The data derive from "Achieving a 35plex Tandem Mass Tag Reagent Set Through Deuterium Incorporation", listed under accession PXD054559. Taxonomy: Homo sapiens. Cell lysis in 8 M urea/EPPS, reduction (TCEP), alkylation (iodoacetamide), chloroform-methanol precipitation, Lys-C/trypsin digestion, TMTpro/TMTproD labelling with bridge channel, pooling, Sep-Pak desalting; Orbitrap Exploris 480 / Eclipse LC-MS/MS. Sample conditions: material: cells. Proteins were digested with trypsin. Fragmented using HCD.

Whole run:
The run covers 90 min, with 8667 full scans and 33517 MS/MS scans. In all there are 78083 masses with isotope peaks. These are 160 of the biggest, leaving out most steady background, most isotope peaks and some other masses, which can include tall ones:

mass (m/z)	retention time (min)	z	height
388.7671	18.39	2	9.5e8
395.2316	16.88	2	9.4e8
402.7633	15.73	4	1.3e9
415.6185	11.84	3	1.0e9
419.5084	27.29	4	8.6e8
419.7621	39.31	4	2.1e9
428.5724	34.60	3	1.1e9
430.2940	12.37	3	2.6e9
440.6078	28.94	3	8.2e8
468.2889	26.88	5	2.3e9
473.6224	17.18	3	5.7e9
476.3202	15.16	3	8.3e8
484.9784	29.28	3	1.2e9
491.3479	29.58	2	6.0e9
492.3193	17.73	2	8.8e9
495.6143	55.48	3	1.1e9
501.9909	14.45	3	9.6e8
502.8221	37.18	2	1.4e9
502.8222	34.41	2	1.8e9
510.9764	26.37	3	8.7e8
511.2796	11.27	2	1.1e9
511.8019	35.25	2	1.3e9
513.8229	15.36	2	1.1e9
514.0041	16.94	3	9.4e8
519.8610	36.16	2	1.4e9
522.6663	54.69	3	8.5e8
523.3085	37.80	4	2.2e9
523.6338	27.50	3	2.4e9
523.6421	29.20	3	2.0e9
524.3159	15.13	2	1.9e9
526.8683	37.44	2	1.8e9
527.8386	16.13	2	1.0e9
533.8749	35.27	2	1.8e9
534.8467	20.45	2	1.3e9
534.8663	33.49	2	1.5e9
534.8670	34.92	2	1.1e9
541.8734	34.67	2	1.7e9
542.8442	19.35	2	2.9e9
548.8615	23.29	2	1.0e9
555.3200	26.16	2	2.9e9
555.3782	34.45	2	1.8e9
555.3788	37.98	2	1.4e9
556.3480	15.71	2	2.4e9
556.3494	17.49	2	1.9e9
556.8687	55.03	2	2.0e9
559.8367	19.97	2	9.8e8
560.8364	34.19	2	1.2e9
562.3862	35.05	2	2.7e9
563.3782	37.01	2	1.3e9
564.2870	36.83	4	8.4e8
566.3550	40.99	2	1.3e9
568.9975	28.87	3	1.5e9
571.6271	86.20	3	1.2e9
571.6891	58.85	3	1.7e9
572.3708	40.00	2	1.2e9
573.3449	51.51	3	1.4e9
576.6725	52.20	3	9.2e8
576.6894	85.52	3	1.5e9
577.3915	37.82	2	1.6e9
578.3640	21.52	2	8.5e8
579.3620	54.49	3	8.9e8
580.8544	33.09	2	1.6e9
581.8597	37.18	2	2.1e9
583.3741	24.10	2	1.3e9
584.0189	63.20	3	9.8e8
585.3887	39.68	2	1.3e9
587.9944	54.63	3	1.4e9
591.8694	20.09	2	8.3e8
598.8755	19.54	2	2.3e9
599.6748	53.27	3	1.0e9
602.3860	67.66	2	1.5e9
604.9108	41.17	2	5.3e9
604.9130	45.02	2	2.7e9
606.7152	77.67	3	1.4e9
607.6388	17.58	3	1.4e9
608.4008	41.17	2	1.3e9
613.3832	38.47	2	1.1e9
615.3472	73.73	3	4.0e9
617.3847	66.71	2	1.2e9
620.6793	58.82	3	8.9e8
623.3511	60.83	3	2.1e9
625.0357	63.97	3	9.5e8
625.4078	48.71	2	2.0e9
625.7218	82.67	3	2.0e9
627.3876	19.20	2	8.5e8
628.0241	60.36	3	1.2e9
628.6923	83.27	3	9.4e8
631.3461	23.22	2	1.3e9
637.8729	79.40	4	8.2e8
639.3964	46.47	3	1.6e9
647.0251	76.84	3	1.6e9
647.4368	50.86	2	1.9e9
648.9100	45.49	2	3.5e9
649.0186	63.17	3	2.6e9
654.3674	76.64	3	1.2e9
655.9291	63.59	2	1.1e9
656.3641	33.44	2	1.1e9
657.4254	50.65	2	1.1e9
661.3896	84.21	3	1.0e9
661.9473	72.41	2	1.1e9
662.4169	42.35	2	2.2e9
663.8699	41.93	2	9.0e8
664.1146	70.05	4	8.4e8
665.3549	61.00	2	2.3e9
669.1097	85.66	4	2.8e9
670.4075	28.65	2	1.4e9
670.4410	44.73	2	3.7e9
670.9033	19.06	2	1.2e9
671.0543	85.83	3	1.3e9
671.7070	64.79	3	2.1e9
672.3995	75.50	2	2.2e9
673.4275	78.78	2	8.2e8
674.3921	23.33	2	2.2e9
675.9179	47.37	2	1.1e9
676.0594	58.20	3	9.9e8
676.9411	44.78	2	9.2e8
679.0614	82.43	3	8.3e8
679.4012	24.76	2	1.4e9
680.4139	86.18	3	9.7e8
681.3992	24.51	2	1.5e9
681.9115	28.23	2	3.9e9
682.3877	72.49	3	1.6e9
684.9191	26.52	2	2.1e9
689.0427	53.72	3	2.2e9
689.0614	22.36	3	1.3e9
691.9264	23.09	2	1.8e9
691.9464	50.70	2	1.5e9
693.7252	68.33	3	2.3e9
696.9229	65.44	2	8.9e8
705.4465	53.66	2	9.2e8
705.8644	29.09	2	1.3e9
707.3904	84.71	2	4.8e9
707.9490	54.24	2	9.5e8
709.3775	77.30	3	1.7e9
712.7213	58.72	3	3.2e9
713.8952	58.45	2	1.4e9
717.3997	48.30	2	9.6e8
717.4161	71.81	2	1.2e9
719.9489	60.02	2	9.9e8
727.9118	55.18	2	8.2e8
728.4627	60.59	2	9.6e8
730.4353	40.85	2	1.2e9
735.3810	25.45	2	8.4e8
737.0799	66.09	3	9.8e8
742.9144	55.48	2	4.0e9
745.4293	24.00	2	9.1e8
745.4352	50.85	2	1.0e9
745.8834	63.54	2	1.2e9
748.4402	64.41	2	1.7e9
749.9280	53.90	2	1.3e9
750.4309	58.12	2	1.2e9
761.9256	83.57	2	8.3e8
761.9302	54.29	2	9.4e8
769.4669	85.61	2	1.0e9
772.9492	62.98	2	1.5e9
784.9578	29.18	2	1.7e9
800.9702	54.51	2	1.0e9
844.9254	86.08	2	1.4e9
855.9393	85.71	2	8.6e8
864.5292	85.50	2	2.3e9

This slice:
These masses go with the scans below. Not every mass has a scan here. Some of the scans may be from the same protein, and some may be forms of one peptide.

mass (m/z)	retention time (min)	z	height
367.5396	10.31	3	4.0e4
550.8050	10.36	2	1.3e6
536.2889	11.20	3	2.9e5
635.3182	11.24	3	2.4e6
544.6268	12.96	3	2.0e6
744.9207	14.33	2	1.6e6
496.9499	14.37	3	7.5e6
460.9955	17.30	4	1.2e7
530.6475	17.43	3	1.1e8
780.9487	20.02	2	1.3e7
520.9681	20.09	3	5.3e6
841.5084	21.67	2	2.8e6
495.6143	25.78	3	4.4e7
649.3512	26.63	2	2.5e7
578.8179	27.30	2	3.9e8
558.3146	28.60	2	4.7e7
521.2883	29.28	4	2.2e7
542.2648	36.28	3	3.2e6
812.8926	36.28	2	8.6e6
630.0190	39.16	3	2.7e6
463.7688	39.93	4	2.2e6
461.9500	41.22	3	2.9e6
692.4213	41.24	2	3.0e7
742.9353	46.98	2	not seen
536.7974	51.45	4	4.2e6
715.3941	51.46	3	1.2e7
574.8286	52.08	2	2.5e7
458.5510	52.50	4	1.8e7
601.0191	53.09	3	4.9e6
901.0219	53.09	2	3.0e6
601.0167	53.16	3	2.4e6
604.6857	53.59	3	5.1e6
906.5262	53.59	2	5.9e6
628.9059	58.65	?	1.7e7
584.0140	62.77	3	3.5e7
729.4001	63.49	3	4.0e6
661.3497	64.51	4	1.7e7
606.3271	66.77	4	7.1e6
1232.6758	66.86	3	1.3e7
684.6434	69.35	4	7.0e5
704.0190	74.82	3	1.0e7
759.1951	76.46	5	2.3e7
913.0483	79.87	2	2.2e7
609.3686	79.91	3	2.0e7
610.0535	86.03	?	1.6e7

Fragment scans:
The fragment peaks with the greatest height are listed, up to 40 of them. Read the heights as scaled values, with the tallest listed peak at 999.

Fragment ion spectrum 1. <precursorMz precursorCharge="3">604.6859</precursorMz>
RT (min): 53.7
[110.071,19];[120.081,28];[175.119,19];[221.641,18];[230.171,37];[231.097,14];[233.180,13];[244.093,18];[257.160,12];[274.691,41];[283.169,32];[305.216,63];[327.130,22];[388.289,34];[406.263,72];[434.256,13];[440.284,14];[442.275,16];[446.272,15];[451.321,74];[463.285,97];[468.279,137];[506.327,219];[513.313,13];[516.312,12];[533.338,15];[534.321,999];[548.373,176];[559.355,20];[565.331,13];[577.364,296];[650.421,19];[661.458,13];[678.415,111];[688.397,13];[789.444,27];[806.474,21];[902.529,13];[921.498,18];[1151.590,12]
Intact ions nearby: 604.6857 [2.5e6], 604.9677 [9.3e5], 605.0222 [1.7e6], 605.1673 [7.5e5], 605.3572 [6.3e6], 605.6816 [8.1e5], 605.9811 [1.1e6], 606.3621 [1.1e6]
Ions assigned: y_1 451.321 | y_2 548.373 | y_2++ 274.691 | y_3 661.458 | b_1 468.279 | b_2 565.331 | b_3 678.415 | b_4 806.474 | b_5 921.498 | b_7 1151.590 | b_4-NH3 789.444 | a_1 440.284 | a_3 650.421 | tag ion 305.216
Matches: {"(tmtpro)-YPIQDTELPK(tmtpro)": "99%"}
Source protein: Ectodysplasin-A receptor-associated adapter protein (EDARADD, Q8WWZ3)

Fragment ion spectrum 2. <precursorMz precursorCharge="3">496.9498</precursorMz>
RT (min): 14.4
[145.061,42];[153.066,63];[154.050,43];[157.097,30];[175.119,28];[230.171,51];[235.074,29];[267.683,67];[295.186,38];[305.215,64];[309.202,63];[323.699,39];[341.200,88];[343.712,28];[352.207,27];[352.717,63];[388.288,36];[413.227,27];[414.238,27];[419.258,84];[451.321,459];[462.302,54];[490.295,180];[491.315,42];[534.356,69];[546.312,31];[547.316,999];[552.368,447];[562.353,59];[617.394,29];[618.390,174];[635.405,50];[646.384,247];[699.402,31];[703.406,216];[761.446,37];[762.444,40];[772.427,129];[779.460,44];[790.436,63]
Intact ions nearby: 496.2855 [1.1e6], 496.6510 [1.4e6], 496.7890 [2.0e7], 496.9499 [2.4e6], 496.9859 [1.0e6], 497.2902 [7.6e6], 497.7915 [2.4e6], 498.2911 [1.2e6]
Ions assigned: y_1 451.321 | y_2 552.368 | y_3 699.402 | b_2 419.258 | b_3 490.295 | b_4 547.316 | b_5 646.384 | b_6 703.406 | b_7 790.436 | y_2-H2O 534.356 | y_2-H2O++ 267.683 | y_3-CH4SO 635.405 | y_3-H2O++ 341.200 | y_5-CH4SO 779.460 | y_5-H2O++ 413.227 | b_7-H2O 772.427 | a_3 462.302 | a_5 618.390 | a_7 762.444 | GS internal 145.061 | GV internal 157.097 | SM(ox) internal 235.074 | tag ion 305.215
Matches: {"(tmtpro)-GGAGVGSM(ox)TK(tmtpro)": "99%"}
Source protein: Small ribosomal subunit protein eS19 (RPS19, P39019)

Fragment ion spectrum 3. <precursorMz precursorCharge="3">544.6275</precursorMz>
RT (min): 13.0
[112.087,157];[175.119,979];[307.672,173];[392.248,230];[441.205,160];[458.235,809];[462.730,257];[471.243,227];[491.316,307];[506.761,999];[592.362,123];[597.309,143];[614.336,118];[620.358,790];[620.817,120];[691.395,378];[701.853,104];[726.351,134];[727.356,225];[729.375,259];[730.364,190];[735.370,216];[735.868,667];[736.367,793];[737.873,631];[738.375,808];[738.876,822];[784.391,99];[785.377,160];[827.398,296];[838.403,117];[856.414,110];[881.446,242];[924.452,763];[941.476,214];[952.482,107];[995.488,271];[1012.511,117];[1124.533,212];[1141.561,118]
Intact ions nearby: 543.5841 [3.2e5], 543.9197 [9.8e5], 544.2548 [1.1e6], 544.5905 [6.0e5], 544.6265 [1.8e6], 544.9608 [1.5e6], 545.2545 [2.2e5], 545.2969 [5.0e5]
Ions assigned: y_1 175.119 | y_4 458.235 | y_5 614.336 | y_5++ 307.672 | y_8 941.476 | y_8++ 471.243 | y_9 1012.511 | y_9++ 506.761 | y_10 1141.561 | y_11++ 620.817 | b_1 392.248 | b_2 491.316 | b_3 620.358 | b_4 691.395 | b_11++ 729.375 | y_4-NH3 441.205 | y_5-NH3 597.309 | y_6-NH3 726.351 | y_7-NH3 827.398 | y_8-NH3 924.452 | y_8-NH3++ 462.730 | y_9-NH3 995.488 | y_10-NH3 1124.533 | a_3 592.362 | R-NH3 immonium 112.087
Matches: {"(tmtpro)-SVEAPTERPGER": "99%"}
Source protein: Gem-associated protein 8 (GEMIN8, Q9NWZ8)

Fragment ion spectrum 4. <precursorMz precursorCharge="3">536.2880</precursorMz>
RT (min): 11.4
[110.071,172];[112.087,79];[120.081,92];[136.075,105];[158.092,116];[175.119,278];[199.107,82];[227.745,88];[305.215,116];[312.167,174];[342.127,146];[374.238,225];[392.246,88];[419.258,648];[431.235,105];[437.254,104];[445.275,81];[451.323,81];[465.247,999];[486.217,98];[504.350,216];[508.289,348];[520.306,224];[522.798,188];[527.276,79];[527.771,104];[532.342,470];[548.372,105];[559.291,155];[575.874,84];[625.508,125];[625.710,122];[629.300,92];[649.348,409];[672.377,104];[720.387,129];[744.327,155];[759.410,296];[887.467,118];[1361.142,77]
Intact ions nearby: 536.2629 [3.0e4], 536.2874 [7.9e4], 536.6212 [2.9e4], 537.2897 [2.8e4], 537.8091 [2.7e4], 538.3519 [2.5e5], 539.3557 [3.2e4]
Ions assigned: y_1 175.119 | y_3 431.235 | y_4 559.291 | y_5 672.377 | y_6 759.410 | y_7 887.467 | b_1 392.246 | b_2 520.306 | b_3 649.348 | b_4 720.387 | y_1-NH3 158.092 | R-NH3 immonium 112.087 | tag ion 305.215
Matches: {"(tmtpro)-SQEAQSLQQQR": "99%"}
Source protein: Golgin subfamily A member 2 (GOLGA2, Q08379)

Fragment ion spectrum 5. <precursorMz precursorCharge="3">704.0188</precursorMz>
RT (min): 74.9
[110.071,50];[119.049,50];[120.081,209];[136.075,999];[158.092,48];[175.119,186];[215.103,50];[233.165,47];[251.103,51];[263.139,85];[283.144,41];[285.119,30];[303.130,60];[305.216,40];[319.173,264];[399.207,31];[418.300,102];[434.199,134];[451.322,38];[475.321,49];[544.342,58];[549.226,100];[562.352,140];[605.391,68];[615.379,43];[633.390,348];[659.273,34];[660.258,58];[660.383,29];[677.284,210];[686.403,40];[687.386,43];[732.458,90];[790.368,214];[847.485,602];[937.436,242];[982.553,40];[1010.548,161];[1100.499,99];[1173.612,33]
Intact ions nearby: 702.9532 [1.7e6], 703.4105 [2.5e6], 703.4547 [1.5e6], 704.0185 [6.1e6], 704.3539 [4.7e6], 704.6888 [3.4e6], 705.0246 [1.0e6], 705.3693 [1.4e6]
Ions assigned: y_1 175.119 | y_3 319.173 | y_4 434.199 | y_5 549.226 | y_6 677.284 | y_7 790.368 | y_8 937.436 | y_9 1100.499 | b_1 418.300 | b_2 475.321 | b_3 562.352 | b_4 633.390 | b_5 732.458 | b_6 847.485 | b_7 1010.548 | b_8 1173.612 | y_1-NH3 158.092 | y_6-H2O 659.273 | y_6-NH3 660.258 | b_3-H2O 544.342 | b_4-H2O 615.379 | a_4 605.391 | a_7 982.553 | VD internal 215.103 | F immonium 120.081 | Y immonium 136.075 | tag ion 305.216
Matches: {"(tmtpro)-LGSAVDYYFIQDDGSR": "99%"}
Source protein: DNA polymerase epsilon catalytic subunit A (POLE, Q07864)

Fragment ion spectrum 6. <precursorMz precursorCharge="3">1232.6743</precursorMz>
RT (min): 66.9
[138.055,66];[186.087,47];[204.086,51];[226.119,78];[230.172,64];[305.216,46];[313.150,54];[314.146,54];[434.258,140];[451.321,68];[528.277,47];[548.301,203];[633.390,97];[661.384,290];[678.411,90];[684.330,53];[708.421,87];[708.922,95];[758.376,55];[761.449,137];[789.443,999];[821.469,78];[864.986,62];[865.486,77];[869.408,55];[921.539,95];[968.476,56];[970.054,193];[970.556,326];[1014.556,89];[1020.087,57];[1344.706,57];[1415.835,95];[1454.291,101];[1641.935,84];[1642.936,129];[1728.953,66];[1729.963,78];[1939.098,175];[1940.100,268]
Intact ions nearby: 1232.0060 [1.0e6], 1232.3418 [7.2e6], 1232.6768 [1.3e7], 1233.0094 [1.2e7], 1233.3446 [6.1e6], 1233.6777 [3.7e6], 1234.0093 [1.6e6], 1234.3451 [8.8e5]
Ions assigned: y_1 451.321 | y_5 921.539 | y_9 1415.835 | y_9++ 708.421 | y_11 1641.935 | y_11++ 821.469 | y_12 1728.953 | y_12++ 864.986 | y_14 1939.098 | y_14++ 970.054 | b_1 434.258 | b_2 548.301 | b_3 661.384 | b_4 789.443 | b_6 1014.556 | b_10 1344.706 | a_3 633.390 | a_4 761.449 | QG internal 186.087 | QP internal 226.119 | PQS internal 313.150 | QGQ internal 314.146 | tag ion 305.216 | y_9++ iso1 708.922 | y_12++ iso1 865.486 | y_14++ iso1 970.556 | y_11 iso1 1642.936 | y_12 iso1 1729.963 | y_14 iso1 1940.100
Matches: {"(tmtpro)-ENLQPQSSGVQGQVPISPEPLQRPEMLK(tmtpro) with an M+1 precursor": "40%", "(tmtpro)-ENLQPQSSGVQGQ(deam)VPISPEPLQRPEMLK(tmtpro)": "15%", "(tmtpro)-ENLQPQSSGVQ(deam)GQVPISPEPLQRPEMLK(tmtpro)": "15%", "none of these": "30%"}
Source protein: CUE domain-containing protein 2 (CUEDC2, Q9H467), if the peptide is right

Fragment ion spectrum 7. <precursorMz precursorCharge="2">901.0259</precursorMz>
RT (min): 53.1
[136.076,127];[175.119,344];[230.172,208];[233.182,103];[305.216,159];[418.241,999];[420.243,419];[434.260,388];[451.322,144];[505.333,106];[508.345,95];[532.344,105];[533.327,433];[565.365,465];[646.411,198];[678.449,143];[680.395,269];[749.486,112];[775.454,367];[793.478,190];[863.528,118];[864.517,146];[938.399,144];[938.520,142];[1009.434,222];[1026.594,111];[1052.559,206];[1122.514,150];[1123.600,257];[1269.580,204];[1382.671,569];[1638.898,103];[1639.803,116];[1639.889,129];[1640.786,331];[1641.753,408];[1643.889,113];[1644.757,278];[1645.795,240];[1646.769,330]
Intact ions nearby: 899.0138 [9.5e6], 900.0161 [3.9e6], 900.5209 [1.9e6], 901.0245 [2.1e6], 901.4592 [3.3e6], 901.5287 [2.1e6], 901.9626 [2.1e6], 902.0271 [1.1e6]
Ions assigned: y_1 451.322 | y_2 508.345 | y_3 565.365 | y_4 678.449 | y_5 749.486 | y_6 863.528 | y_7 1026.594 | b_1 434.260 | b_2 533.327 | b_3 646.411 | b_4 775.454 | b_5 938.520 | b_6 1052.559 | b_7 1123.600 | a_2 505.333 | Y immonium 136.076 | tag ion 305.216
Matches: {"(tmtpro)-EVLEYNAIGGK(tmtpro)": "99%"}
Source protein: Farnesyl pyrophosphate synthase (FDPS, P14324)

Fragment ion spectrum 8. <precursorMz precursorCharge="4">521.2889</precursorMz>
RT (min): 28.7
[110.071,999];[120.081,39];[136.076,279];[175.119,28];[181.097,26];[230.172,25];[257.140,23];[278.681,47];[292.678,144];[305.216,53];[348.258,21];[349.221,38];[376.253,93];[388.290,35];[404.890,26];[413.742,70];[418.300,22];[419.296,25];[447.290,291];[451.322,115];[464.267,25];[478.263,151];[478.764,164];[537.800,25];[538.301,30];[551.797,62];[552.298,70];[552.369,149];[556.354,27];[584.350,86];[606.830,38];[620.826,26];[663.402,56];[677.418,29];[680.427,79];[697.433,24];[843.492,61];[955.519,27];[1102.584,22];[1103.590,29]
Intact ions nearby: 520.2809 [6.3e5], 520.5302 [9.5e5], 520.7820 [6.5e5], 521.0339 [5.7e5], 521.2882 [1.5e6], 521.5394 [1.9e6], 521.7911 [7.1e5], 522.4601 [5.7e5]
Ions assigned: y_1 451.322 | y_2 552.369 | y_3 680.427 | y_4 843.492 | b_1 376.253 | b_2 447.290 | b_3 584.350 | b_3++ 292.678 | b_4 697.433 | b_4++ 349.221 | b_5++ 413.742 | b_6 955.519 | b_6++ 478.263 | b_7 1102.584 | b_7++ 551.797 | y_3-NH3 663.402 | a_1 348.258 | a_2 419.296 | a_3 556.354 | H immonium 110.071 | F immonium 120.081 | Y immonium 136.076 | tag ion 305.216 | b_6++ iso1 478.764 | b_7++ iso1 552.298 | b_7 iso1 1103.590
Matches: {"(tmtpro)-AAHLEEFHYQTK(tmtpro)": "99%"}
Source protein: Erythroid differentiation-related factor 1 (EDRF1, Q3B7T1)

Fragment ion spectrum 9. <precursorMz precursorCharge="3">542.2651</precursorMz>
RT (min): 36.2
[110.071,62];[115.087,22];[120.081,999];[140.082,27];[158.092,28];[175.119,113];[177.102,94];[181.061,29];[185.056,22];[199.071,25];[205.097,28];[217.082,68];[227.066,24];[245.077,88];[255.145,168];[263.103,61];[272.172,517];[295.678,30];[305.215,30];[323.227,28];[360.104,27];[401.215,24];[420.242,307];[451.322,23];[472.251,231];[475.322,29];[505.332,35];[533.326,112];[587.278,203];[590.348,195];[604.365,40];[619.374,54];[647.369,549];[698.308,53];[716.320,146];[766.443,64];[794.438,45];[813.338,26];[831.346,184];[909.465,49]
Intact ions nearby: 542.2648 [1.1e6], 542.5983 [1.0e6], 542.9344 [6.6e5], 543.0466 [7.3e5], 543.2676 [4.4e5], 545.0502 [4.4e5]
Ions assigned: y_1 175.119 | y_2 272.172 | y_3 401.215 | y_4 472.251 | y_5 587.278 | y_6 716.320 | y_7 831.346 | b_1 420.242 | b_2 533.326 | b_3 590.348 | b_4 647.369 | b_5 794.438 | b_6 909.465 | y_1-NH3 158.092 | y_2-NH3 255.145 | y_6-H2O 698.308 | y_7-H2O 813.338 | a_2 505.332 | a_4 619.374 | a_5 766.443 | GF-CO internal 177.102 | GF internal 205.097 | DE-CO internal 217.082 | DE-H2O internal 227.066 | DE internal 245.077 | FD internal 263.103 | DED internal 360.104 | F immonium 120.081 | tag ion 305.215
Matches: {"(tmtpro)-DLGGFDEDAEPR": "99%"}
Source protein: 45 kDa calcium-binding protein (SDF4, Q9BRK5)

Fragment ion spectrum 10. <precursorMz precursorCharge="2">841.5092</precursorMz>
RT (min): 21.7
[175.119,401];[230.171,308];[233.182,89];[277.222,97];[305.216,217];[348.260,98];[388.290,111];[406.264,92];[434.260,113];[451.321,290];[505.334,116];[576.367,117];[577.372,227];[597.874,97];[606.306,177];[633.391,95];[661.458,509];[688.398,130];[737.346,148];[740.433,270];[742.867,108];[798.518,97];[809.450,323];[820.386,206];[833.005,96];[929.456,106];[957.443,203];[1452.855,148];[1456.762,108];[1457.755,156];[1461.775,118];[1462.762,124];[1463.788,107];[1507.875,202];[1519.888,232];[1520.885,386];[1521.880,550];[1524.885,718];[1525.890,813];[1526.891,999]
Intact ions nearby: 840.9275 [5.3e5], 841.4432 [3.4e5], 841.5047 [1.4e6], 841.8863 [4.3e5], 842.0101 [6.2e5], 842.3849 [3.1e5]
Ions assigned: y_1 175.119 | y_6 688.398 | b_5++ 597.874 | b_6++ 633.391 | b_8 1507.875 | prec-NH3++ 833.005 | tag ion 305.216
Matches: {"(tmtpro)-K(tmtpro)QEVTAIER": "90%"}
Source protein: Protein FAM114A2 (FAM114A2, Q9NRY5)

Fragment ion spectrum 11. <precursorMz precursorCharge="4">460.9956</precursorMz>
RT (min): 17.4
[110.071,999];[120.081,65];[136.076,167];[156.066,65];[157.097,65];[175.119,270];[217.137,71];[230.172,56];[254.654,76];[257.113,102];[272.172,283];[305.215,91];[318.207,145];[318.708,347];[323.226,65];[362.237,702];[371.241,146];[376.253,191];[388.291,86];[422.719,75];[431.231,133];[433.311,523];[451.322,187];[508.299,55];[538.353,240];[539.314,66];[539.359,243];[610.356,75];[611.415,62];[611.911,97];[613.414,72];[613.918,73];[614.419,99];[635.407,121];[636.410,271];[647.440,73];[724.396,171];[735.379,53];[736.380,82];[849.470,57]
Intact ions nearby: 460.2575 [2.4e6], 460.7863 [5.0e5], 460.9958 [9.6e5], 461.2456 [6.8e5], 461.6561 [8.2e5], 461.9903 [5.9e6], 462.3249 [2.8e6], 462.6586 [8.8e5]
Ions assigned: y_1 175.119 | y_2 272.172 | y_3 371.241 | y_4 508.299 | y_4++ 254.654 | y_6 736.380 | y_7 849.470 | b_1 376.253 | b_2 539.314 | b_3 610.356 | b_4 724.396 | b_5++ 431.231 | b_5-NH3++ 422.719 | H immonium 110.071 | Y immonium 136.076 | tag ion 305.215
Matches: {"(tmtpro)-AYANHMINNHVPR": "99%"}
Source protein: Pogo transposable element with ZNF domain (POGZ, Q7Z3K3)

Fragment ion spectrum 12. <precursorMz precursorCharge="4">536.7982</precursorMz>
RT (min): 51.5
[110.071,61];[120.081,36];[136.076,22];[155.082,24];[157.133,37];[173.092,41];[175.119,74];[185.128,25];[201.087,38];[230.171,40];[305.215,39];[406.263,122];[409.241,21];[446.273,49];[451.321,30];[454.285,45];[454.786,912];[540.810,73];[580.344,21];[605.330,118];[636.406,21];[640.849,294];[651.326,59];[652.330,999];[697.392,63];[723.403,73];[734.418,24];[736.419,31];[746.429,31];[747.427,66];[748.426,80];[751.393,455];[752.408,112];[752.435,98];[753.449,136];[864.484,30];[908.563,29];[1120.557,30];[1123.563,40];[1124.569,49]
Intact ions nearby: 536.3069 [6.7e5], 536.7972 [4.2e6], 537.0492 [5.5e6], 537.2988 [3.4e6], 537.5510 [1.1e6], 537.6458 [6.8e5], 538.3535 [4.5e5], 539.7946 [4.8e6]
Ions assigned: y_1 175.119 | y_5 908.563 | y_5++ 454.786 | y_7++ 540.810 | y_8++ 605.330 | y_9++ 640.849 | y_10++ 697.392 | b_1 406.263 | b_3 652.330 | b_4 751.393 | b_5 864.484 | y_5-NH3++ 446.273 | a_4 723.403 | PG internal 155.082 | IA-CO internal 157.133 | AE-CO internal 173.092 | IA internal 185.128 | AE internal 201.087 | F immonium 120.081 | tag ion 305.215
Matches: {"(tmtpro)-TMDVIAEGDPGFK(tmtpro)R": "99%"}
Source protein: Protein FAM114A2 (FAM114A2, Q9NRY5)

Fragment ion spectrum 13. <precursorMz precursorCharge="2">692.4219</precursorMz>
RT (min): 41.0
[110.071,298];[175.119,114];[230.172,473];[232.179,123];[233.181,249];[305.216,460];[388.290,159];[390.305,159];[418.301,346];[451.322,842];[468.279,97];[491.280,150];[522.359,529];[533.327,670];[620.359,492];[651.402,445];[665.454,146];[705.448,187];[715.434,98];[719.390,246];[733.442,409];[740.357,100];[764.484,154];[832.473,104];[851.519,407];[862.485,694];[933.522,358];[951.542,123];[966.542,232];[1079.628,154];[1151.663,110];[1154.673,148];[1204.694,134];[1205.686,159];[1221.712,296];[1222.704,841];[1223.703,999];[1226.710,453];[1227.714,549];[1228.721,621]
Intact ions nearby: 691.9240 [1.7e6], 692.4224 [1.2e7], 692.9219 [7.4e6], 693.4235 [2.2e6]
Ions assigned: y_1 451.322 | y_2 522.359 | y_3 651.402 | y_4 764.484 | y_5 851.519 | y_6 966.542 | b_1 418.301 | b_2 533.327 | b_3 620.359 | b_4 733.442 | b_5 862.485 | b_6 933.522 | b_4-H2O 715.434 | a_1 390.305 | a_4 705.448 | tag ion 305.216
Matches: {"(tmtpro)-LDSIEAK(tmtpro)": "99%"}
Source protein: Protein BANP (BANP, Q8N9N5)

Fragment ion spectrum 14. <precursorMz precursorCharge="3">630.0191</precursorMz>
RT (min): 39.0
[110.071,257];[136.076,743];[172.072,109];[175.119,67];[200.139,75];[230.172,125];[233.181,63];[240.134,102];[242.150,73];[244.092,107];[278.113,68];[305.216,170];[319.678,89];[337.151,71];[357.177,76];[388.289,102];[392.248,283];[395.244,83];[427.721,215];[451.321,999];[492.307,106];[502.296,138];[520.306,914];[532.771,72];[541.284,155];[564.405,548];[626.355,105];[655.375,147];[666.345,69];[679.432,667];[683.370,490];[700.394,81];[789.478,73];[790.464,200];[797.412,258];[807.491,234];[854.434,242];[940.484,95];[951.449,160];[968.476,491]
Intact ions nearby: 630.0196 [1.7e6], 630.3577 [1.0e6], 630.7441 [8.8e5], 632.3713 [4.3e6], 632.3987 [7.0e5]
Ions assigned: y_1 451.321 | y_2 564.405 | y_3 679.432 | y_4 807.491 | b_1 392.248 | b_2 520.306 | b_3 683.370 | b_4 797.412 | b_5 854.434 | b_6 968.476 | y_4-H2O 789.478 | y_4-NH3 790.464 | y_4-H2O++ 395.244 | b_2-H2O 502.296 | b_3-NH3 666.345 | b_6-NH3 951.449 | a_2 492.307 | a_3 655.375 | a_6 940.484 | NG internal 172.072 | LQ internal 242.150 | QD internal 244.092 | YN internal 278.113 | LQD internal 357.177 | Y immonium 136.076 | tag ion 305.216
Matches: {"(tmtpro)-SQYNGNLQDLK(tmtpro)": "99%"}
Source protein: Cold shock domain-containing protein E1 (CSDE1, O75534)

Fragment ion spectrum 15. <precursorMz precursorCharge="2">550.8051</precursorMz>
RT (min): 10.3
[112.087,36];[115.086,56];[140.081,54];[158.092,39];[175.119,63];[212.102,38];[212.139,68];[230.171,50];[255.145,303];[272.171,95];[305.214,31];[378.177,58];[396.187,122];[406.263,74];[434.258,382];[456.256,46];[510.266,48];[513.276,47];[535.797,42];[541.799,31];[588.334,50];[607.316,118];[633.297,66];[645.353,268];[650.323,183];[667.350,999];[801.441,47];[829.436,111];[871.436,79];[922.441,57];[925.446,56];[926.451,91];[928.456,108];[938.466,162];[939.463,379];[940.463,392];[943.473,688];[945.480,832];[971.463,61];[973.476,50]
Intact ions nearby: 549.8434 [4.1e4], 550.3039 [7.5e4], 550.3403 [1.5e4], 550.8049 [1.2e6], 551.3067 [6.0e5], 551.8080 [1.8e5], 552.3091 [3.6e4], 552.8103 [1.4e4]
Ions assigned: y_1 175.119 | y_2 272.171 | y_4 456.256 | y_5 513.276 | y_7 667.350 | b_1 434.258 | b_3 588.334 | b_4 645.353 | b_6 829.436 | y_1-NH3 158.092 | y_2-NH3 255.145 | y_7-NH3 650.323 | a_1 406.263 | a_6 801.441 | prec-H2O++ 541.799 | PGG internal 212.102 | PGGPS internal 396.187 | R-NH3 immonium 112.087 | tag ion 305.214
Matches: {"(tmtpro)-EPGGPSPR": "98%"}
Source protein: Phosphoribosylformylglycinamidine synthase (PFAS, O15067)

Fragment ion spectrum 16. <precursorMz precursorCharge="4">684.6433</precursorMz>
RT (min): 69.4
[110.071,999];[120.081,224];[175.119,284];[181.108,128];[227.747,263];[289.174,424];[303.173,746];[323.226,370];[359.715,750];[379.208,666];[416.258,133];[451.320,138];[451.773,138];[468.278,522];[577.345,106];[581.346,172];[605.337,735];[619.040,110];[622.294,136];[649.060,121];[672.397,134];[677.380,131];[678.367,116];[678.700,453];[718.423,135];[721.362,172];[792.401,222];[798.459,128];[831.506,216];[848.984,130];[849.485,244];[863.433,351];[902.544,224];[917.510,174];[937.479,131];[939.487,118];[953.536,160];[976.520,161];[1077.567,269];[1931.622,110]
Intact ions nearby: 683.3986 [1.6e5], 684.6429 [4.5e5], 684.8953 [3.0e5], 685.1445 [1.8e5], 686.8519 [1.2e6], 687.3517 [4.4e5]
Ions assigned: none
Matches: not identified

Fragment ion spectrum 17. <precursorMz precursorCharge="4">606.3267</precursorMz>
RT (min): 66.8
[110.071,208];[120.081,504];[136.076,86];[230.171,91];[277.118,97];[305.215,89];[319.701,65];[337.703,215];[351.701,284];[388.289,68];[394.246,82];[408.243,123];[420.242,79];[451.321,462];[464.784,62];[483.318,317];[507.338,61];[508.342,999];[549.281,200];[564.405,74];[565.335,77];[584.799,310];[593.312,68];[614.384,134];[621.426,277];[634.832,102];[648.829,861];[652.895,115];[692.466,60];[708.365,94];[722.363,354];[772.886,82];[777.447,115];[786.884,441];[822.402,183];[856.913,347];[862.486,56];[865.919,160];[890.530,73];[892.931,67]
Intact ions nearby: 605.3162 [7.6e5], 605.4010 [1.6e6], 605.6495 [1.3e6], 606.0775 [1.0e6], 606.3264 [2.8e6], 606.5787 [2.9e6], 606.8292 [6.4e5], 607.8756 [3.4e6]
Ions assigned: y_1 451.321 | y_2 508.342 | y_3 621.426 | y_4 692.466 | b_1 420.242 | b_7++ 549.281 | b_8++ 584.799 | b_9++ 648.829 | b_10++ 722.363 | b_11++ 786.884 | b_12++ 822.402 | b_13++ 865.919 | b_13-H2O++ 856.913 | b_14-NH3++ 892.931 | FE internal 277.118 | F immonium 120.081 | Y immonium 136.076 | tag ion 305.215
Matches: {"(tmtpro)-DSGRDYVAQFEASALGK(tmtpro)": "99%"}
Source protein: Apolipoprotein A-I (APOA1, P15497, Bos taurus), a common contaminant

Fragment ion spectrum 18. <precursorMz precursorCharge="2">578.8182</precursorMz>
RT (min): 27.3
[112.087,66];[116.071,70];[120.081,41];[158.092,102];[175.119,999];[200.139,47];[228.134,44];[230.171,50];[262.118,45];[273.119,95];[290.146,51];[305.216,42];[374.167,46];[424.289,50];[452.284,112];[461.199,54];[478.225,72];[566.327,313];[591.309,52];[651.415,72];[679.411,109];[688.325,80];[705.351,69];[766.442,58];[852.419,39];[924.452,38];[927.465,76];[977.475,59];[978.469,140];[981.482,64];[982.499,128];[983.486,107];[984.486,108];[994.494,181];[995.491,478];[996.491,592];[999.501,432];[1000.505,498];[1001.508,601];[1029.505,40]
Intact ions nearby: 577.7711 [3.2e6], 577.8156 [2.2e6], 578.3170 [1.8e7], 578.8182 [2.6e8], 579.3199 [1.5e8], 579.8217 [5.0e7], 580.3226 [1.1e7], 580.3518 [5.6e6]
Ions assigned: y_1 175.119 | y_2 290.146 | y_4 478.225 | y_5 591.309 | y_6 705.351 | b_1 452.284 | b_2 566.327 | b_3 679.411 | b_4 766.442 | y_1-NH3 158.092 | y_2-NH3 273.119 | y_3-NH3 374.167 | y_4-NH3 461.199 | y_6-NH3 688.325 | a_1 424.289 | a_3 651.415 | R-NH3 immonium 112.087 | F immonium 120.081 | tag ion 305.216
Matches: {"(tmtpro)-FNISTDR": "99%"}
Source protein: Cold shock domain-containing protein E1 (CSDE1, O75534)

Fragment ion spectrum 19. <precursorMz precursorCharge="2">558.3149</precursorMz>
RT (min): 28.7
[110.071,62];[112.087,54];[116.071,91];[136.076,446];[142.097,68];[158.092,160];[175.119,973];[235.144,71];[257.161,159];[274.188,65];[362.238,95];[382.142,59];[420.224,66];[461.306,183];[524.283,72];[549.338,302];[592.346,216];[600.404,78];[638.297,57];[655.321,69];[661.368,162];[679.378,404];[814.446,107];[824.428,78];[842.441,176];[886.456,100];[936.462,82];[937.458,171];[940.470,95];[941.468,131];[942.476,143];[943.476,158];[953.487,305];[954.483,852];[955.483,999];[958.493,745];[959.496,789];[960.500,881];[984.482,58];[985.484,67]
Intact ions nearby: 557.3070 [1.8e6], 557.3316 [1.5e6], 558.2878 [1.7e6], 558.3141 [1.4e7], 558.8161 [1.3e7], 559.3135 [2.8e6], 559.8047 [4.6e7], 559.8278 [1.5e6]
Ions assigned: y_1 175.119 | y_2 274.188 | y_4 524.283 | y_5 655.321 | b_1 362.238 | b_2 461.306 | b_3 592.346 | b_4 679.378 | b_5 842.441 | y_1-NH3 158.092 | y_2-NH3 257.161 | y_3-NH3 420.224 | y_5-NH3 638.297 | b_4-H2O 661.368 | b_5-H2O 824.428 | a_5 814.446 | MSY internal 382.142 | R-NH3 immonium 112.087 | Y immonium 136.076
Matches: {"(tmtpro)-GVMSYVR": "99%"}
Source protein: Interferon regulatory factor 3 (IRF3, Q14653)

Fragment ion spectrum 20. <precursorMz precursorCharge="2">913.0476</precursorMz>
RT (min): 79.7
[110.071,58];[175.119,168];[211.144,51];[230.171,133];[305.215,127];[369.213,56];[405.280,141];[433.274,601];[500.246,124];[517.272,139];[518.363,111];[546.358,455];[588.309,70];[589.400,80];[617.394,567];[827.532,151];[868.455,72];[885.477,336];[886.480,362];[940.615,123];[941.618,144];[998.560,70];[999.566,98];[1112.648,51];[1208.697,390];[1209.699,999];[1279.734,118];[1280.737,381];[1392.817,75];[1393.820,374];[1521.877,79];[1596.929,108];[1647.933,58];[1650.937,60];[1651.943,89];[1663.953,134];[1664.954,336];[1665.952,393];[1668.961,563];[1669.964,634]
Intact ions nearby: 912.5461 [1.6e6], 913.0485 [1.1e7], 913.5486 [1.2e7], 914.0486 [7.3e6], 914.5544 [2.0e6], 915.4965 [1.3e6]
Ions assigned: y_1 175.119 | y_5 517.272 | y_6 588.309 | y_9 885.477 | y_10 998.560 | y_12 1208.697 | y_13 1279.734 | y_14 1392.817 | b_1 433.274 | b_2 546.358 | b_3 617.394 | b_5 827.532 | b_6 940.615 | y_5-NH3 500.246 | y_9-NH3 868.455 | a_1 405.280 | a_2 518.363 | a_3 589.400 | PL internal 211.144 | PSLA internal 369.213 | tag ion 305.215 | y_9 iso1 886.480 | b_6 iso1 941.618
Matches: {"(tmtpro)-QLAPLLPSLAPSSAR": "99%"}
Source protein: Heterogeneous nuclear ribonucleoprotein D-like (HNRNPDL, O14979)

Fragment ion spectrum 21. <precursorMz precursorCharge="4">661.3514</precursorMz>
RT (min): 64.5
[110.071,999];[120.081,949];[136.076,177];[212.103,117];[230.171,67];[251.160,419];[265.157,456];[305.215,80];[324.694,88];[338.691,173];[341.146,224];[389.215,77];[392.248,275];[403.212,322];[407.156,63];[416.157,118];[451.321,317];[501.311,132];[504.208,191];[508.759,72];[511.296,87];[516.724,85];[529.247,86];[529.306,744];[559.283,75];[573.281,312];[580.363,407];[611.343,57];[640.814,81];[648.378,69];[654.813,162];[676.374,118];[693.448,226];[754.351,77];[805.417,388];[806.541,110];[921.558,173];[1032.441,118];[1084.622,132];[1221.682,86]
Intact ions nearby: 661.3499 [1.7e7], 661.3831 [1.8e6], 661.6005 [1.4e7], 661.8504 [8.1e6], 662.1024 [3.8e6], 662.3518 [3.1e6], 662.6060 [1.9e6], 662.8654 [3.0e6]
Ions assigned: y_1 451.321 | y_2 580.363 | y_3 693.448 | y_5 921.558 | y_6 1084.622 | y_7 1221.682 | y_7++ 611.343 | b_1 392.248 | b_2 529.306 | b_2++ 265.157 | b_3 676.374 | b_3++ 338.691 | b_4 805.417 | b_4++ 403.212 | b_6++ 508.759 | b_7++ 573.281 | b_8++ 654.813 | b_2-H2O 511.296 | a_2 501.311 | a_3 648.378 | PN internal 212.103 | EPN internal 341.146 | NEY internal 407.156 | HYD internal 416.157 | PNEY internal 504.208 | PNEYIH internal 754.351 | H immonium 110.071 | F immonium 120.081 | Y immonium 136.076 | tag ion 305.215
Matches: {"(tmtpro)-SHFEPNEYIHYDLLEK(tmtpro)": "99%"}
Source protein: Aconitate hydratase, mitochondrial (ACO2, Q99798)

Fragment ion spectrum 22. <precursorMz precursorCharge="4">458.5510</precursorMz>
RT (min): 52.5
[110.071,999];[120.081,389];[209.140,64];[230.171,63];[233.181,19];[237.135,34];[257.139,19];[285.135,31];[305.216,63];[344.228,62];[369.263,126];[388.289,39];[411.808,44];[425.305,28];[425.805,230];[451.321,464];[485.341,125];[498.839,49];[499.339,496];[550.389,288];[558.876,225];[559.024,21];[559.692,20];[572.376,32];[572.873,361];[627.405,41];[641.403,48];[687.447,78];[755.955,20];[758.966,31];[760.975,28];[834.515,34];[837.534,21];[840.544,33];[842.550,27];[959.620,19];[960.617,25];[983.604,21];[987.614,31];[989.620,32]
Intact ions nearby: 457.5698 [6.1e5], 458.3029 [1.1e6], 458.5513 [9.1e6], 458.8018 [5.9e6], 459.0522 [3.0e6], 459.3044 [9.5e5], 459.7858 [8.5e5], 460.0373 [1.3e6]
Ions assigned: y_1 451.321 | y_2 550.389 | y_3 687.447 | y_3++ 344.228 | y_4 834.515 | b_1++ 369.263 | b_2++ 425.805 | b_3++ 499.339 | b_4++ 572.873 | b_5++ 641.403 | HV-CO internal 209.140 | HV internal 237.135 | FH-CO internal 257.139 | FH internal 285.135 | H immonium 110.071 | F immonium 120.081 | tag ion 305.216
Matches: {"(tmtpro)-K(tmtpro)LFFHVK(tmtpro)": "99%"}
Source protein: Cold shock domain-containing protein E1 (CSDE1, O75534)

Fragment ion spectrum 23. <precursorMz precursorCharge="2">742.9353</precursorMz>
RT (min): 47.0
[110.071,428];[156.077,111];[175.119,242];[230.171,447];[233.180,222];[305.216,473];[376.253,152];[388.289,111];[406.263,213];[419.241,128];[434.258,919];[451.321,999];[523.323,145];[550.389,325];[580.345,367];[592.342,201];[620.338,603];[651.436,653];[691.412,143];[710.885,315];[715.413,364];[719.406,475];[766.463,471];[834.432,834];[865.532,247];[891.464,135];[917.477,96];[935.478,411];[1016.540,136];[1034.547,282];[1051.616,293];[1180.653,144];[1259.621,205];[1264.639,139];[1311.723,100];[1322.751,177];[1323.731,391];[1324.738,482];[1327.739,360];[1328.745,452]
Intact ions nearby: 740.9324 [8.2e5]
Ions assigned: y_1 451.321 | y_2 550.389 | y_3 651.436 | y_4 766.463 | y_5 865.532 | y_6 1051.616 | b_1 434.258 | b_2 620.338 | b_3 719.406 | b_4 834.432 | b_5 935.478 | b_6 1034.547 | b_5-H2O 917.477 | b_6-H2O 1016.540 | a_1 406.263 | a_2 592.342 | a_3 691.412 | tag ion 305.216
Matches: {"(tmtpro)-EWVDTVK(tmtpro)": "99%"}
Source protein: Small ribosomal subunit protein eS19 (RPS19, P39019)

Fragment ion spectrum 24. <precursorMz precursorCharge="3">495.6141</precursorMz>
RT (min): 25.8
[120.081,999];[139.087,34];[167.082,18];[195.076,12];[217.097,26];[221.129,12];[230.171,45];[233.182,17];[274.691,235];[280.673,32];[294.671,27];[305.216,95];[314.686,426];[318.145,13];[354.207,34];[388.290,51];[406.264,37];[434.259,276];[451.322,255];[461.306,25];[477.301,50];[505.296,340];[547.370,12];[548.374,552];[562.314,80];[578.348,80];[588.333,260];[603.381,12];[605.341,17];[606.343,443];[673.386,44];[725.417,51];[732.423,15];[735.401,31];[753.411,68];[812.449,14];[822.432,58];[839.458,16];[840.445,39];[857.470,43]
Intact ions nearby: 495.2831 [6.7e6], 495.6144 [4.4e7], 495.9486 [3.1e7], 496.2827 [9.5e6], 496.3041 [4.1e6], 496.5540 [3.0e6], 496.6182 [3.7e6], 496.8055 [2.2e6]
Ions assigned: y_1 451.322 | y_2 548.374 | y_2++ 274.691 | y_4 732.423 | b_1 434.259 | b_2 505.296 | b_3 606.343 | b_4 753.411 | b_5 840.445 | y_3-NH3++ 314.686 | b_3-H2O 588.333 | b_4-H2O 735.401 | b_5-H2O 822.432 | a_1 406.264 | a_2 477.301 | a_3 578.348 | a_4 725.417 | a_5 812.449 | N(-nh3)P-CO internal 167.082 | N(-nh3)P internal 195.076 | F immonium 120.081 | tag ion 305.216
Matches: {"(tmtpro)-EATFSN(-nh3)PK(tmtpro)": "90%"}
Source protein: Cold shock domain-containing protein E1 (CSDE1, O75534)

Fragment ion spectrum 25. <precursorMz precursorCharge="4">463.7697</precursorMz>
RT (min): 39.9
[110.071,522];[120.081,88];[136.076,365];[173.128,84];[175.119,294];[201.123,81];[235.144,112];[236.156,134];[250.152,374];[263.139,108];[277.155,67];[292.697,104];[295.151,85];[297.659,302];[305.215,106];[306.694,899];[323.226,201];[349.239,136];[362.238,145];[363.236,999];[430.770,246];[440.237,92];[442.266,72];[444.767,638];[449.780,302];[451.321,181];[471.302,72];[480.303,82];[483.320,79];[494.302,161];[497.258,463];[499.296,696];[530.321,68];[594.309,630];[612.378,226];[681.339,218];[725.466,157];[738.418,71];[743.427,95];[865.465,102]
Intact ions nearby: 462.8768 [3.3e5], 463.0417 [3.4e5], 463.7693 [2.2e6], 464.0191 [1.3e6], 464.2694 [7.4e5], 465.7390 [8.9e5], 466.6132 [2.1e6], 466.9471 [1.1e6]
Ions assigned: y_1 175.119 | y_3 440.237 | y_4 497.258 | y_5 594.309 | y_5++ 297.659 | y_6 681.339 | y_8 865.465 | b_1 362.238 | b_2 499.296 | b_2++ 250.152 | b_3 612.378 | b_3++ 306.694 | b_4 725.466 | b_4++ 363.236 | b_5++ 444.767 | b_6++ 494.302 | y_2-NH3 295.151 | a_2 471.302 | LS-CO internal 173.128 | LS internal 201.123 | YV-CO internal 235.144 | YV internal 263.139 | LY internal 277.155 | H immonium 110.071 | Y immonium 136.076 | tag ion 305.215
Matches: {"(tmtpro)-GHLLYVALSPGQHR": "99%"}
Source protein: Phosphoribosylformylglycinamidine synthase (PFAS, O15067)

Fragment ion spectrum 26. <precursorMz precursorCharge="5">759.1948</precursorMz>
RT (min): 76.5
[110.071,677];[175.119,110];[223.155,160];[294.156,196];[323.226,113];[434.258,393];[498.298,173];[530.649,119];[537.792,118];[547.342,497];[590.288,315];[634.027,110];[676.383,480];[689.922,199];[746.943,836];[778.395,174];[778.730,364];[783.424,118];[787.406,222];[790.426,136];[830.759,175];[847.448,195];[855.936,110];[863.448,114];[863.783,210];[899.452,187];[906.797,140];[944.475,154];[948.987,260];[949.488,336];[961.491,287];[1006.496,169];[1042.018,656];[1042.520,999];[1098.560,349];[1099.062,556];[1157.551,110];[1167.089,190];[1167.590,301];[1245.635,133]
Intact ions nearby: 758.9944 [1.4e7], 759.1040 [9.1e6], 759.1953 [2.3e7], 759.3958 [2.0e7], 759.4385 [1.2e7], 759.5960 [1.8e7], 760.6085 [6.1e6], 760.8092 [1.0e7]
Ions assigned: y_1 175.119 | y_5 590.288 | y_11 1157.551 | y_14++ 787.406 | y_15++ 855.936 | y_16++ 899.452 | y_17++ 948.987 | y_18++ 1006.496 | y_19++ 1042.018 | y_20++ 1098.560 | y_21++ 1167.089 | y_21+++ 778.395 | y_24+++ 863.448 | b_1 434.258 | b_2 547.342 | b_3 676.383 | b_4 790.426 | b_5 847.448 | b_6 961.491 | GVH internal 294.156 | H immonium 110.071 | y_21+++ iso1 778.730 | y_24+++ iso1 863.783 | y_17++ iso1 949.488 | y_19++ iso1 1042.520 | y_20++ iso1 1099.062 | y_21++ iso1 1167.590
Matches: {"(tmtpro)-ELENGNLEVGVHIADVSHFIRPGNALDQESAR with an M+1 precursor": "99%"}
Source protein: Exosome complex exonuclease RRP44 (DIS3, Q9Y2L1)

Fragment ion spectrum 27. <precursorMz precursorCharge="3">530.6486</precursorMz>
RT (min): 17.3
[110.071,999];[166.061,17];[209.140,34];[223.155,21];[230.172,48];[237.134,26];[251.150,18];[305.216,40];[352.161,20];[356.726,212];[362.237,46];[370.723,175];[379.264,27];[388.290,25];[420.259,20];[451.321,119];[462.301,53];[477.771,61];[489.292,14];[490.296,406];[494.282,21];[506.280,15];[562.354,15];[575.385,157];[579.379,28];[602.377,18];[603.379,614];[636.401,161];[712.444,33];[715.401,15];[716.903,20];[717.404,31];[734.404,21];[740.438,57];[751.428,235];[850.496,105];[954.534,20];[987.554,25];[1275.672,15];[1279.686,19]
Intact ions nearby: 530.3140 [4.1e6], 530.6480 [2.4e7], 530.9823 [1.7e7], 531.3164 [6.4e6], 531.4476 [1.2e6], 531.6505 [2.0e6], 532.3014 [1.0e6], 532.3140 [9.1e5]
Ions assigned: y_1 451.321 | y_2 579.379 | y_3 636.401 | y_4 751.428 | y_5 850.496 | y_6 987.554 | y_6++ 494.282 | b_1 362.237 | b_2 490.296 | b_3 603.379 | b_4 740.438 | b_4++ 370.723 | b_5++ 420.259 | b_6 954.534 | b_6++ 477.771 | b_7++ 506.280 | y_2-NH3 562.354 | y_4-NH3 734.404 | a_2 462.301 | a_3 575.385 | a_4 712.444 | HV-CO internal 209.140 | LH-CO internal 223.155 | HV internal 237.134 | LH internal 251.150 | HVD internal 352.161 | H immonium 110.071 | tag ion 305.216
Matches: {"(tmtpro)-GQLHVDGQK(tmtpro)": "99%"}
Source protein: Phosphoribosylformylglycinamidine synthase (PFAS, O15067)

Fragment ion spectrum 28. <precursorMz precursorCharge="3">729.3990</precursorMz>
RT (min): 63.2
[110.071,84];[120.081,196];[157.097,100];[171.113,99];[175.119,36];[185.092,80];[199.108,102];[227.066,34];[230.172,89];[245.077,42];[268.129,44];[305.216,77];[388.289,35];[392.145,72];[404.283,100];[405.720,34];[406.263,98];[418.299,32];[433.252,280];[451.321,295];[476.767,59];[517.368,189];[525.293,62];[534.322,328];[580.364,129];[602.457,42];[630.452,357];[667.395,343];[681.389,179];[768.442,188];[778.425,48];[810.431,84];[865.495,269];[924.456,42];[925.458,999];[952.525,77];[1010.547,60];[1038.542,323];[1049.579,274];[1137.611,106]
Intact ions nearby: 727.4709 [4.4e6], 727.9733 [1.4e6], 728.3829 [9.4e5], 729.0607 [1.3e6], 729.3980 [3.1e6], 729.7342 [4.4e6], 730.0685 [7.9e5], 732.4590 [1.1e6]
Ions assigned: y_1 451.321 | y_2 580.364 | y_3 667.395 | y_4 768.442 | y_5 865.495 | y_5++ 433.252 | y_6 952.525 | y_6++ 476.767 | y_7 1049.579 | y_7++ 525.293 | b_1 406.263 | b_2 534.322 | b_3 681.389 | b_4 810.431 | b_5 925.458 | b_6 1038.542 | b_7 1137.611 | a_6 1010.547 | PS-CO internal 157.097 | PT-CO internal 171.113 | PS internal 185.092 | PT internal 199.108 | ED-H2O internal 227.066 | ED internal 245.077 | FED internal 392.145 | F immonium 120.081 | tag ion 305.216
Matches: {"(tmtpro)-TQFEDLVPSPTSEK(tmtpro)": "99%"}
Source protein: Dystrobrevin alpha (DTNA, Q9Y4J8)

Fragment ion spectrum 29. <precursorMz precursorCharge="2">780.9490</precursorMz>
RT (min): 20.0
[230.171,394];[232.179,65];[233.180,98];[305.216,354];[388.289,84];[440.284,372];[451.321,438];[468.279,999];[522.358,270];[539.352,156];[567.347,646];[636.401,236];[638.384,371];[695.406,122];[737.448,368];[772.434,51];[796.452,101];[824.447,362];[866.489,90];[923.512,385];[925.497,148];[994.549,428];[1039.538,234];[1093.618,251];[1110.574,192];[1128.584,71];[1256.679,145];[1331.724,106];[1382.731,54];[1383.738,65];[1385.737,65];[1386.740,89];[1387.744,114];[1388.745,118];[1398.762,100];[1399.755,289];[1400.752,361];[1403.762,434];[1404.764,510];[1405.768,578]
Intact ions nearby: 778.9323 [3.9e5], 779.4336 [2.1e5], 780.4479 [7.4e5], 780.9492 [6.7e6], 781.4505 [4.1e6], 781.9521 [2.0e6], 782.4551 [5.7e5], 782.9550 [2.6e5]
Ions assigned: y_1 451.321 | y_2 522.358 | y_3 636.401 | y_4 737.448 | y_5 866.489 | y_6 923.512 | y_7 994.549 | y_8 1093.618 | b_1 468.279 | b_2 567.347 | b_3 638.384 | b_4 695.406 | b_5 824.447 | b_6 925.497 | b_7 1039.538 | b_8 1110.574 | a_1 440.284 | a_2 539.352 | a_5 796.452 | prec-NH3++ 772.434 | tag ion 305.216
Matches: {"(tmtpro)-YVAGETNAK(tmtpro)": "99%"}
Source protein: Protein FAM114A2 (FAM114A2, Q9NRY5)

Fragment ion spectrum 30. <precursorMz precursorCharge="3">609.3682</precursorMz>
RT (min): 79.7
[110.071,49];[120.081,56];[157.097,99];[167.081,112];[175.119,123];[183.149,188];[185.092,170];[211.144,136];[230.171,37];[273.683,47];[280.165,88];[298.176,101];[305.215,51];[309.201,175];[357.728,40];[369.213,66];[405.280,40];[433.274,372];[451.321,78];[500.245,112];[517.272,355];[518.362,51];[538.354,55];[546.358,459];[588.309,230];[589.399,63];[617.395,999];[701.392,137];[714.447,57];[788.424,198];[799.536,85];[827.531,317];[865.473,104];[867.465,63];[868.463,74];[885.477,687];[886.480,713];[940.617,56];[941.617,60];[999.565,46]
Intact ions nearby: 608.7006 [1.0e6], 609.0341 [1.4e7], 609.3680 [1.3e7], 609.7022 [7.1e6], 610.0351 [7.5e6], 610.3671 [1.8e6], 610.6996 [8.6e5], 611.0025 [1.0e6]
Ions assigned: y_1 175.119 | y_5 517.272 | y_6 588.309 | y_7 701.392 | y_8 788.424 | y_9 885.477 | b_1 433.274 | b_2 546.358 | b_3 617.395 | b_4 714.447 | b_5 827.531 | b_6 940.617 | y_5-NH3 500.245 | y_9-H2O 867.465 | a_1 405.280 | a_2 518.362 | a_3 589.399 | a_5 799.536 | PS-CO internal 157.097 | PS-H2O internal 167.081 | PL-CO internal 183.149 | PS internal 185.092 | PL internal 211.144 | LPS-H2O internal 280.165 | LPS internal 298.176 | PSLA internal 369.213 | tag ion 305.215 | y_9-H2O iso1 868.463 | y_9 iso1 886.480 | b_6 iso1 941.617
Matches: {"(tmtpro)-QLAPLLPSLAPSSAR with an M+1 precursor": "99%"}
Source protein: Heterogeneous nuclear ribonucleoprotein D-like (HNRNPDL, O14979)

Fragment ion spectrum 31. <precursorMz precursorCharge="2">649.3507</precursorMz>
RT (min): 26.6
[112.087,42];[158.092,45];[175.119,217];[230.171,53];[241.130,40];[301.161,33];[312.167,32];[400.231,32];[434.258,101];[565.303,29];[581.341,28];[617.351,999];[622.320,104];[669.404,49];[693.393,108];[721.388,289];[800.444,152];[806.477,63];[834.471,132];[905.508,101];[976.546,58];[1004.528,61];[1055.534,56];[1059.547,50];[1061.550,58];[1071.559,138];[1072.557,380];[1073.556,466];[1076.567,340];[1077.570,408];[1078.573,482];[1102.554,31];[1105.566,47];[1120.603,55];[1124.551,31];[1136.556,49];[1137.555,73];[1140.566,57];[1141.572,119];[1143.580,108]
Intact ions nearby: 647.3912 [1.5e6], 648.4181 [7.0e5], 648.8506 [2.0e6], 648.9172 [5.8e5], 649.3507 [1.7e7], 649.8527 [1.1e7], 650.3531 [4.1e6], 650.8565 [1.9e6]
Ions assigned: y_1 175.119 | b_1 434.258 | b_2 565.303 | b_3 622.320 | b_4 721.388 | b_5 834.471 | b_6 905.508 | b_7 976.546 | y_1-NH3 158.092 | y_4-CH4SO 400.231 | y_7-CH4SO 669.404 | y_8-CH4SO 800.444 | b_8-H2O 1105.566 | a_4 693.393 | a_5 806.477 | prec-CH4SO++ 617.351 | R-NH3 immonium 112.087
Matches: {"(tmtpro)-EMGVIAAM(ox)R": "99%"}
Source protein: Cold shock domain-containing protein E1 (CSDE1, O75534)

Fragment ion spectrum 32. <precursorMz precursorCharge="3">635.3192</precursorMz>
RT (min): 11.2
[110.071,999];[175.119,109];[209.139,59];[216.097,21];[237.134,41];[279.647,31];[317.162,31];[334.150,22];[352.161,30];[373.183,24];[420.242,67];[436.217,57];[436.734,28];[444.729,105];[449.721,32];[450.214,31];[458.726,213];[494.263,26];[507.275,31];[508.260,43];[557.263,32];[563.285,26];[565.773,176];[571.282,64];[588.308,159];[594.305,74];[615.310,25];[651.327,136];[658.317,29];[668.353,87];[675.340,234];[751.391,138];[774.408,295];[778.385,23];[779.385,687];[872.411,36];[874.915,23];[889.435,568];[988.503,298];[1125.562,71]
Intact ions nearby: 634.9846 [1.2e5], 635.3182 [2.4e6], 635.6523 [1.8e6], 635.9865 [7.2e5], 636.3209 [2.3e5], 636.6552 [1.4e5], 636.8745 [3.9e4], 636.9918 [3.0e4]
Ions assigned: y_1 175.119 | y_5 588.308 | y_6 675.340 | y_7 774.408 | y_8 889.435 | y_9 988.503 | y_10 1125.562 | y_10++ 563.285 | b_1 420.242 | b_2 507.275 | b_3 594.305 | b_4 651.327 | b_5 779.385 | b_6++ 458.726 | b_7++ 508.260 | b_8++ 565.773 | b_9++ 615.310 | y_3-NH3 373.183 | y_5-NH3 571.282 | y_6-NH3 658.317 | y_8-NH3 872.411 | y_8-H2O++ 436.217 | b_6-H2O++ 449.721 | b_6-NH3++ 450.214 | b_8-NH3++ 557.263 | a_5 751.391 | HV-CO internal 209.139 | SQ internal 216.097 | HV internal 237.134 | HVD internal 352.161 | H immonium 110.071
Matches: {"(tmtpro)-DSSGQHVDVSPTSQR": "99%"}
Source protein: Aconitate hydratase, mitochondrial (ACO2, Q99798)

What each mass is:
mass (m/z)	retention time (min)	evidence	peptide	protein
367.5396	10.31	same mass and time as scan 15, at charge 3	(tmtpro)-EPGGPSPR	PFAS
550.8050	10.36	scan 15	(tmtpro)-EPGGPSPR	PFAS
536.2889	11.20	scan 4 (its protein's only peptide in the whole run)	(tmtpro)-SQEAQSLQQQR	GOLGA2 (rests on one peptide)
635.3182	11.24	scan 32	(tmtpro)-DSSGQHVDVSPTSQR	ACO2
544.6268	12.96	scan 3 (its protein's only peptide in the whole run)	(tmtpro)-SVEAPTERPGER	GEMIN8 (rests on one peptide)
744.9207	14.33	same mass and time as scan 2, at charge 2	(tmtpro)-GGAGVGSM(ox)TK(tmtpro)	RPS19
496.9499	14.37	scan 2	(tmtpro)-GGAGVGSM(ox)TK(tmtpro)	RPS19
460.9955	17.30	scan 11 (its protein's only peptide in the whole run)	(tmtpro)-AYANHMINNHVPR	POGZ (rests on one peptide)
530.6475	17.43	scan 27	(tmtpro)-GQLHVDGQK(tmtpro)	PFAS
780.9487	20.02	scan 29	(tmtpro)-YVAGETNAK(tmtpro)	FAM114A2
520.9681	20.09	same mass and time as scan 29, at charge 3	(tmtpro)-YVAGETNAK(tmtpro)	FAM114A2
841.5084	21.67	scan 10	(tmtpro)-K(tmtpro)QEVTAIER	FAM114A2
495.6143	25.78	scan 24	(tmtpro)-EATFSN(-nh3)PK(tmtpro)	CSDE1
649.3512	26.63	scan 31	(tmtpro)-EMGVIAAM(ox)R	CSDE1
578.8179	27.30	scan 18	(tmtpro)-FNISTDR	CSDE1
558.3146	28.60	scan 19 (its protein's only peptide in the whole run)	(tmtpro)-GVMSYVR	IRF3 (rests on one peptide)
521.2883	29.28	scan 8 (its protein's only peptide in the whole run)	(tmtpro)-AAHLEEFHYQTK(tmtpro)	EDRF1 (rests on one peptide)
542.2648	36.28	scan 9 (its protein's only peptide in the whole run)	(tmtpro)-DLGGFDEDAEPR	SDF4 (rests on one peptide)
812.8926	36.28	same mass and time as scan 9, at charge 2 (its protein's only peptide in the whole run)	(tmtpro)-DLGGFDEDAEPR	SDF4 (rests on one peptide)
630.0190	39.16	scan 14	(tmtpro)-SQYNGNLQDLK(tmtpro)	CSDE1
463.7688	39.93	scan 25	(tmtpro)-GHLLYVALSPGQHR	PFAS
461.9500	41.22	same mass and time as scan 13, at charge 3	(tmtpro)-LDSIEAK(tmtpro)	BANP
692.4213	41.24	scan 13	(tmtpro)-LDSIEAK(tmtpro)	BANP
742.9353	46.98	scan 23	(tmtpro)-EWVDTVK(tmtpro)	RPS19
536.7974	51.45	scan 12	(tmtpro)-TMDVIAEGDPGFK(tmtpro)R	FAM114A2
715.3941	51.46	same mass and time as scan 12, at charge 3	(tmtpro)-TMDVIAEGDPGFK(tmtpro)R	FAM114A2
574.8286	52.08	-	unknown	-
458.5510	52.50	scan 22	(tmtpro)-K(tmtpro)LFFHVK(tmtpro)	CSDE1
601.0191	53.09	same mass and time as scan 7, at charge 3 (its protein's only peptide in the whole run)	(tmtpro)-EVLEYNAIGGK(tmtpro)	FDPS (rests on one peptide)
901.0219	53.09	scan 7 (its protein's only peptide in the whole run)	(tmtpro)-EVLEYNAIGGK(tmtpro)	FDPS (rests on one peptide)
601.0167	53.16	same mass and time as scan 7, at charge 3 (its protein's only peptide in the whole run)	(tmtpro)-EVLEYNAIGGK(tmtpro)	FDPS (rests on one peptide)
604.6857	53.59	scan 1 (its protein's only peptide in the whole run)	(tmtpro)-YPIQDTELPK(tmtpro)	EDARADD (rests on one peptide)
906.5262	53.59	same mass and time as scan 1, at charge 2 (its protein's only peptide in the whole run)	(tmtpro)-YPIQDTELPK(tmtpro)	EDARADD (rests on one peptide)
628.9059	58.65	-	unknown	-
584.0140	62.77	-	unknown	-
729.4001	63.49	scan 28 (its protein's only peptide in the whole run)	(tmtpro)-TQFEDLVPSPTSEK(tmtpro)	DTNA (rests on one peptide)
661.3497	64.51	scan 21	(tmtpro)-SHFEPNEYIHYDLLEK(tmtpro)	ACO2
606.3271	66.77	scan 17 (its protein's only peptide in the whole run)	(tmtpro)-DSGRDYVAQFEASALGK(tmtpro)	APOA1 of Bos taurus, a contaminant (rests on one peptide)
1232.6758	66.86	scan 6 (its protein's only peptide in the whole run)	(tmtpro)-ENLQPQSSGVQGQVPISPEPLQRPEMLK(tmtpro) with an M+1 precursor (only a guess)	CUEDC2, if the peptide is right (rests on one peptide)
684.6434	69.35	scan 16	unknown	-
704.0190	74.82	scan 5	(tmtpro)-LGSAVDYYFIQDDGSR	POLE
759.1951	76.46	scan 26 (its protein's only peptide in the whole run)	(tmtpro)-ELENGNLEVGVHIADVSHFIRPGNALDQESAR with an M+1 precursor	DIS3 (rests on one peptide)
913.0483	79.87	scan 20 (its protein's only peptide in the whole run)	(tmtpro)-QLAPLLPSLAPSSAR	HNRNPDL (rests on one peptide)
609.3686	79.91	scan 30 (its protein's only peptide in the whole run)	(tmtpro)-QLAPLLPSLAPSSAR with an M+1 precursor	HNRNPDL (rests on one peptide)
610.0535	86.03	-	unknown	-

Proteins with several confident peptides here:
- Scans 2 and 23: 2 peptides of Small ribosomal subunit protein eS19 (RPS19, P39019). These scans cover residues 32-38 and 68-77 of its 145 residues.
- Scans 10, 12 and 29: 3 peptides of Protein FAM114A2 (FAM114A2, Q9NRY5). These scans cover residues 132-140, 184-197 and 405-413 of its 505 residues.
- Scans 14, 18, 22, 24 and 31: 5 peptides of Cold shock domain-containing protein E1 (CSDE1, O75534). These scans cover residues 54-64, 318-324, 349-357, 435-442 and 697-703 of its 798 residues.
- Scans 15, 25 and 27: 3 peptides of Phosphoribosylformylglycinamidine synthase (PFAS, O15067). These scans cover residues 237-245, 849-862 and 1057-1064 of its 1338 residues.
- Scans 21 and 32: 2 peptides of Aconitate hydratase, mitochondrial (ACO2, Q99798). These scans cover residues 35-50 and 550-564 of its 780 residues.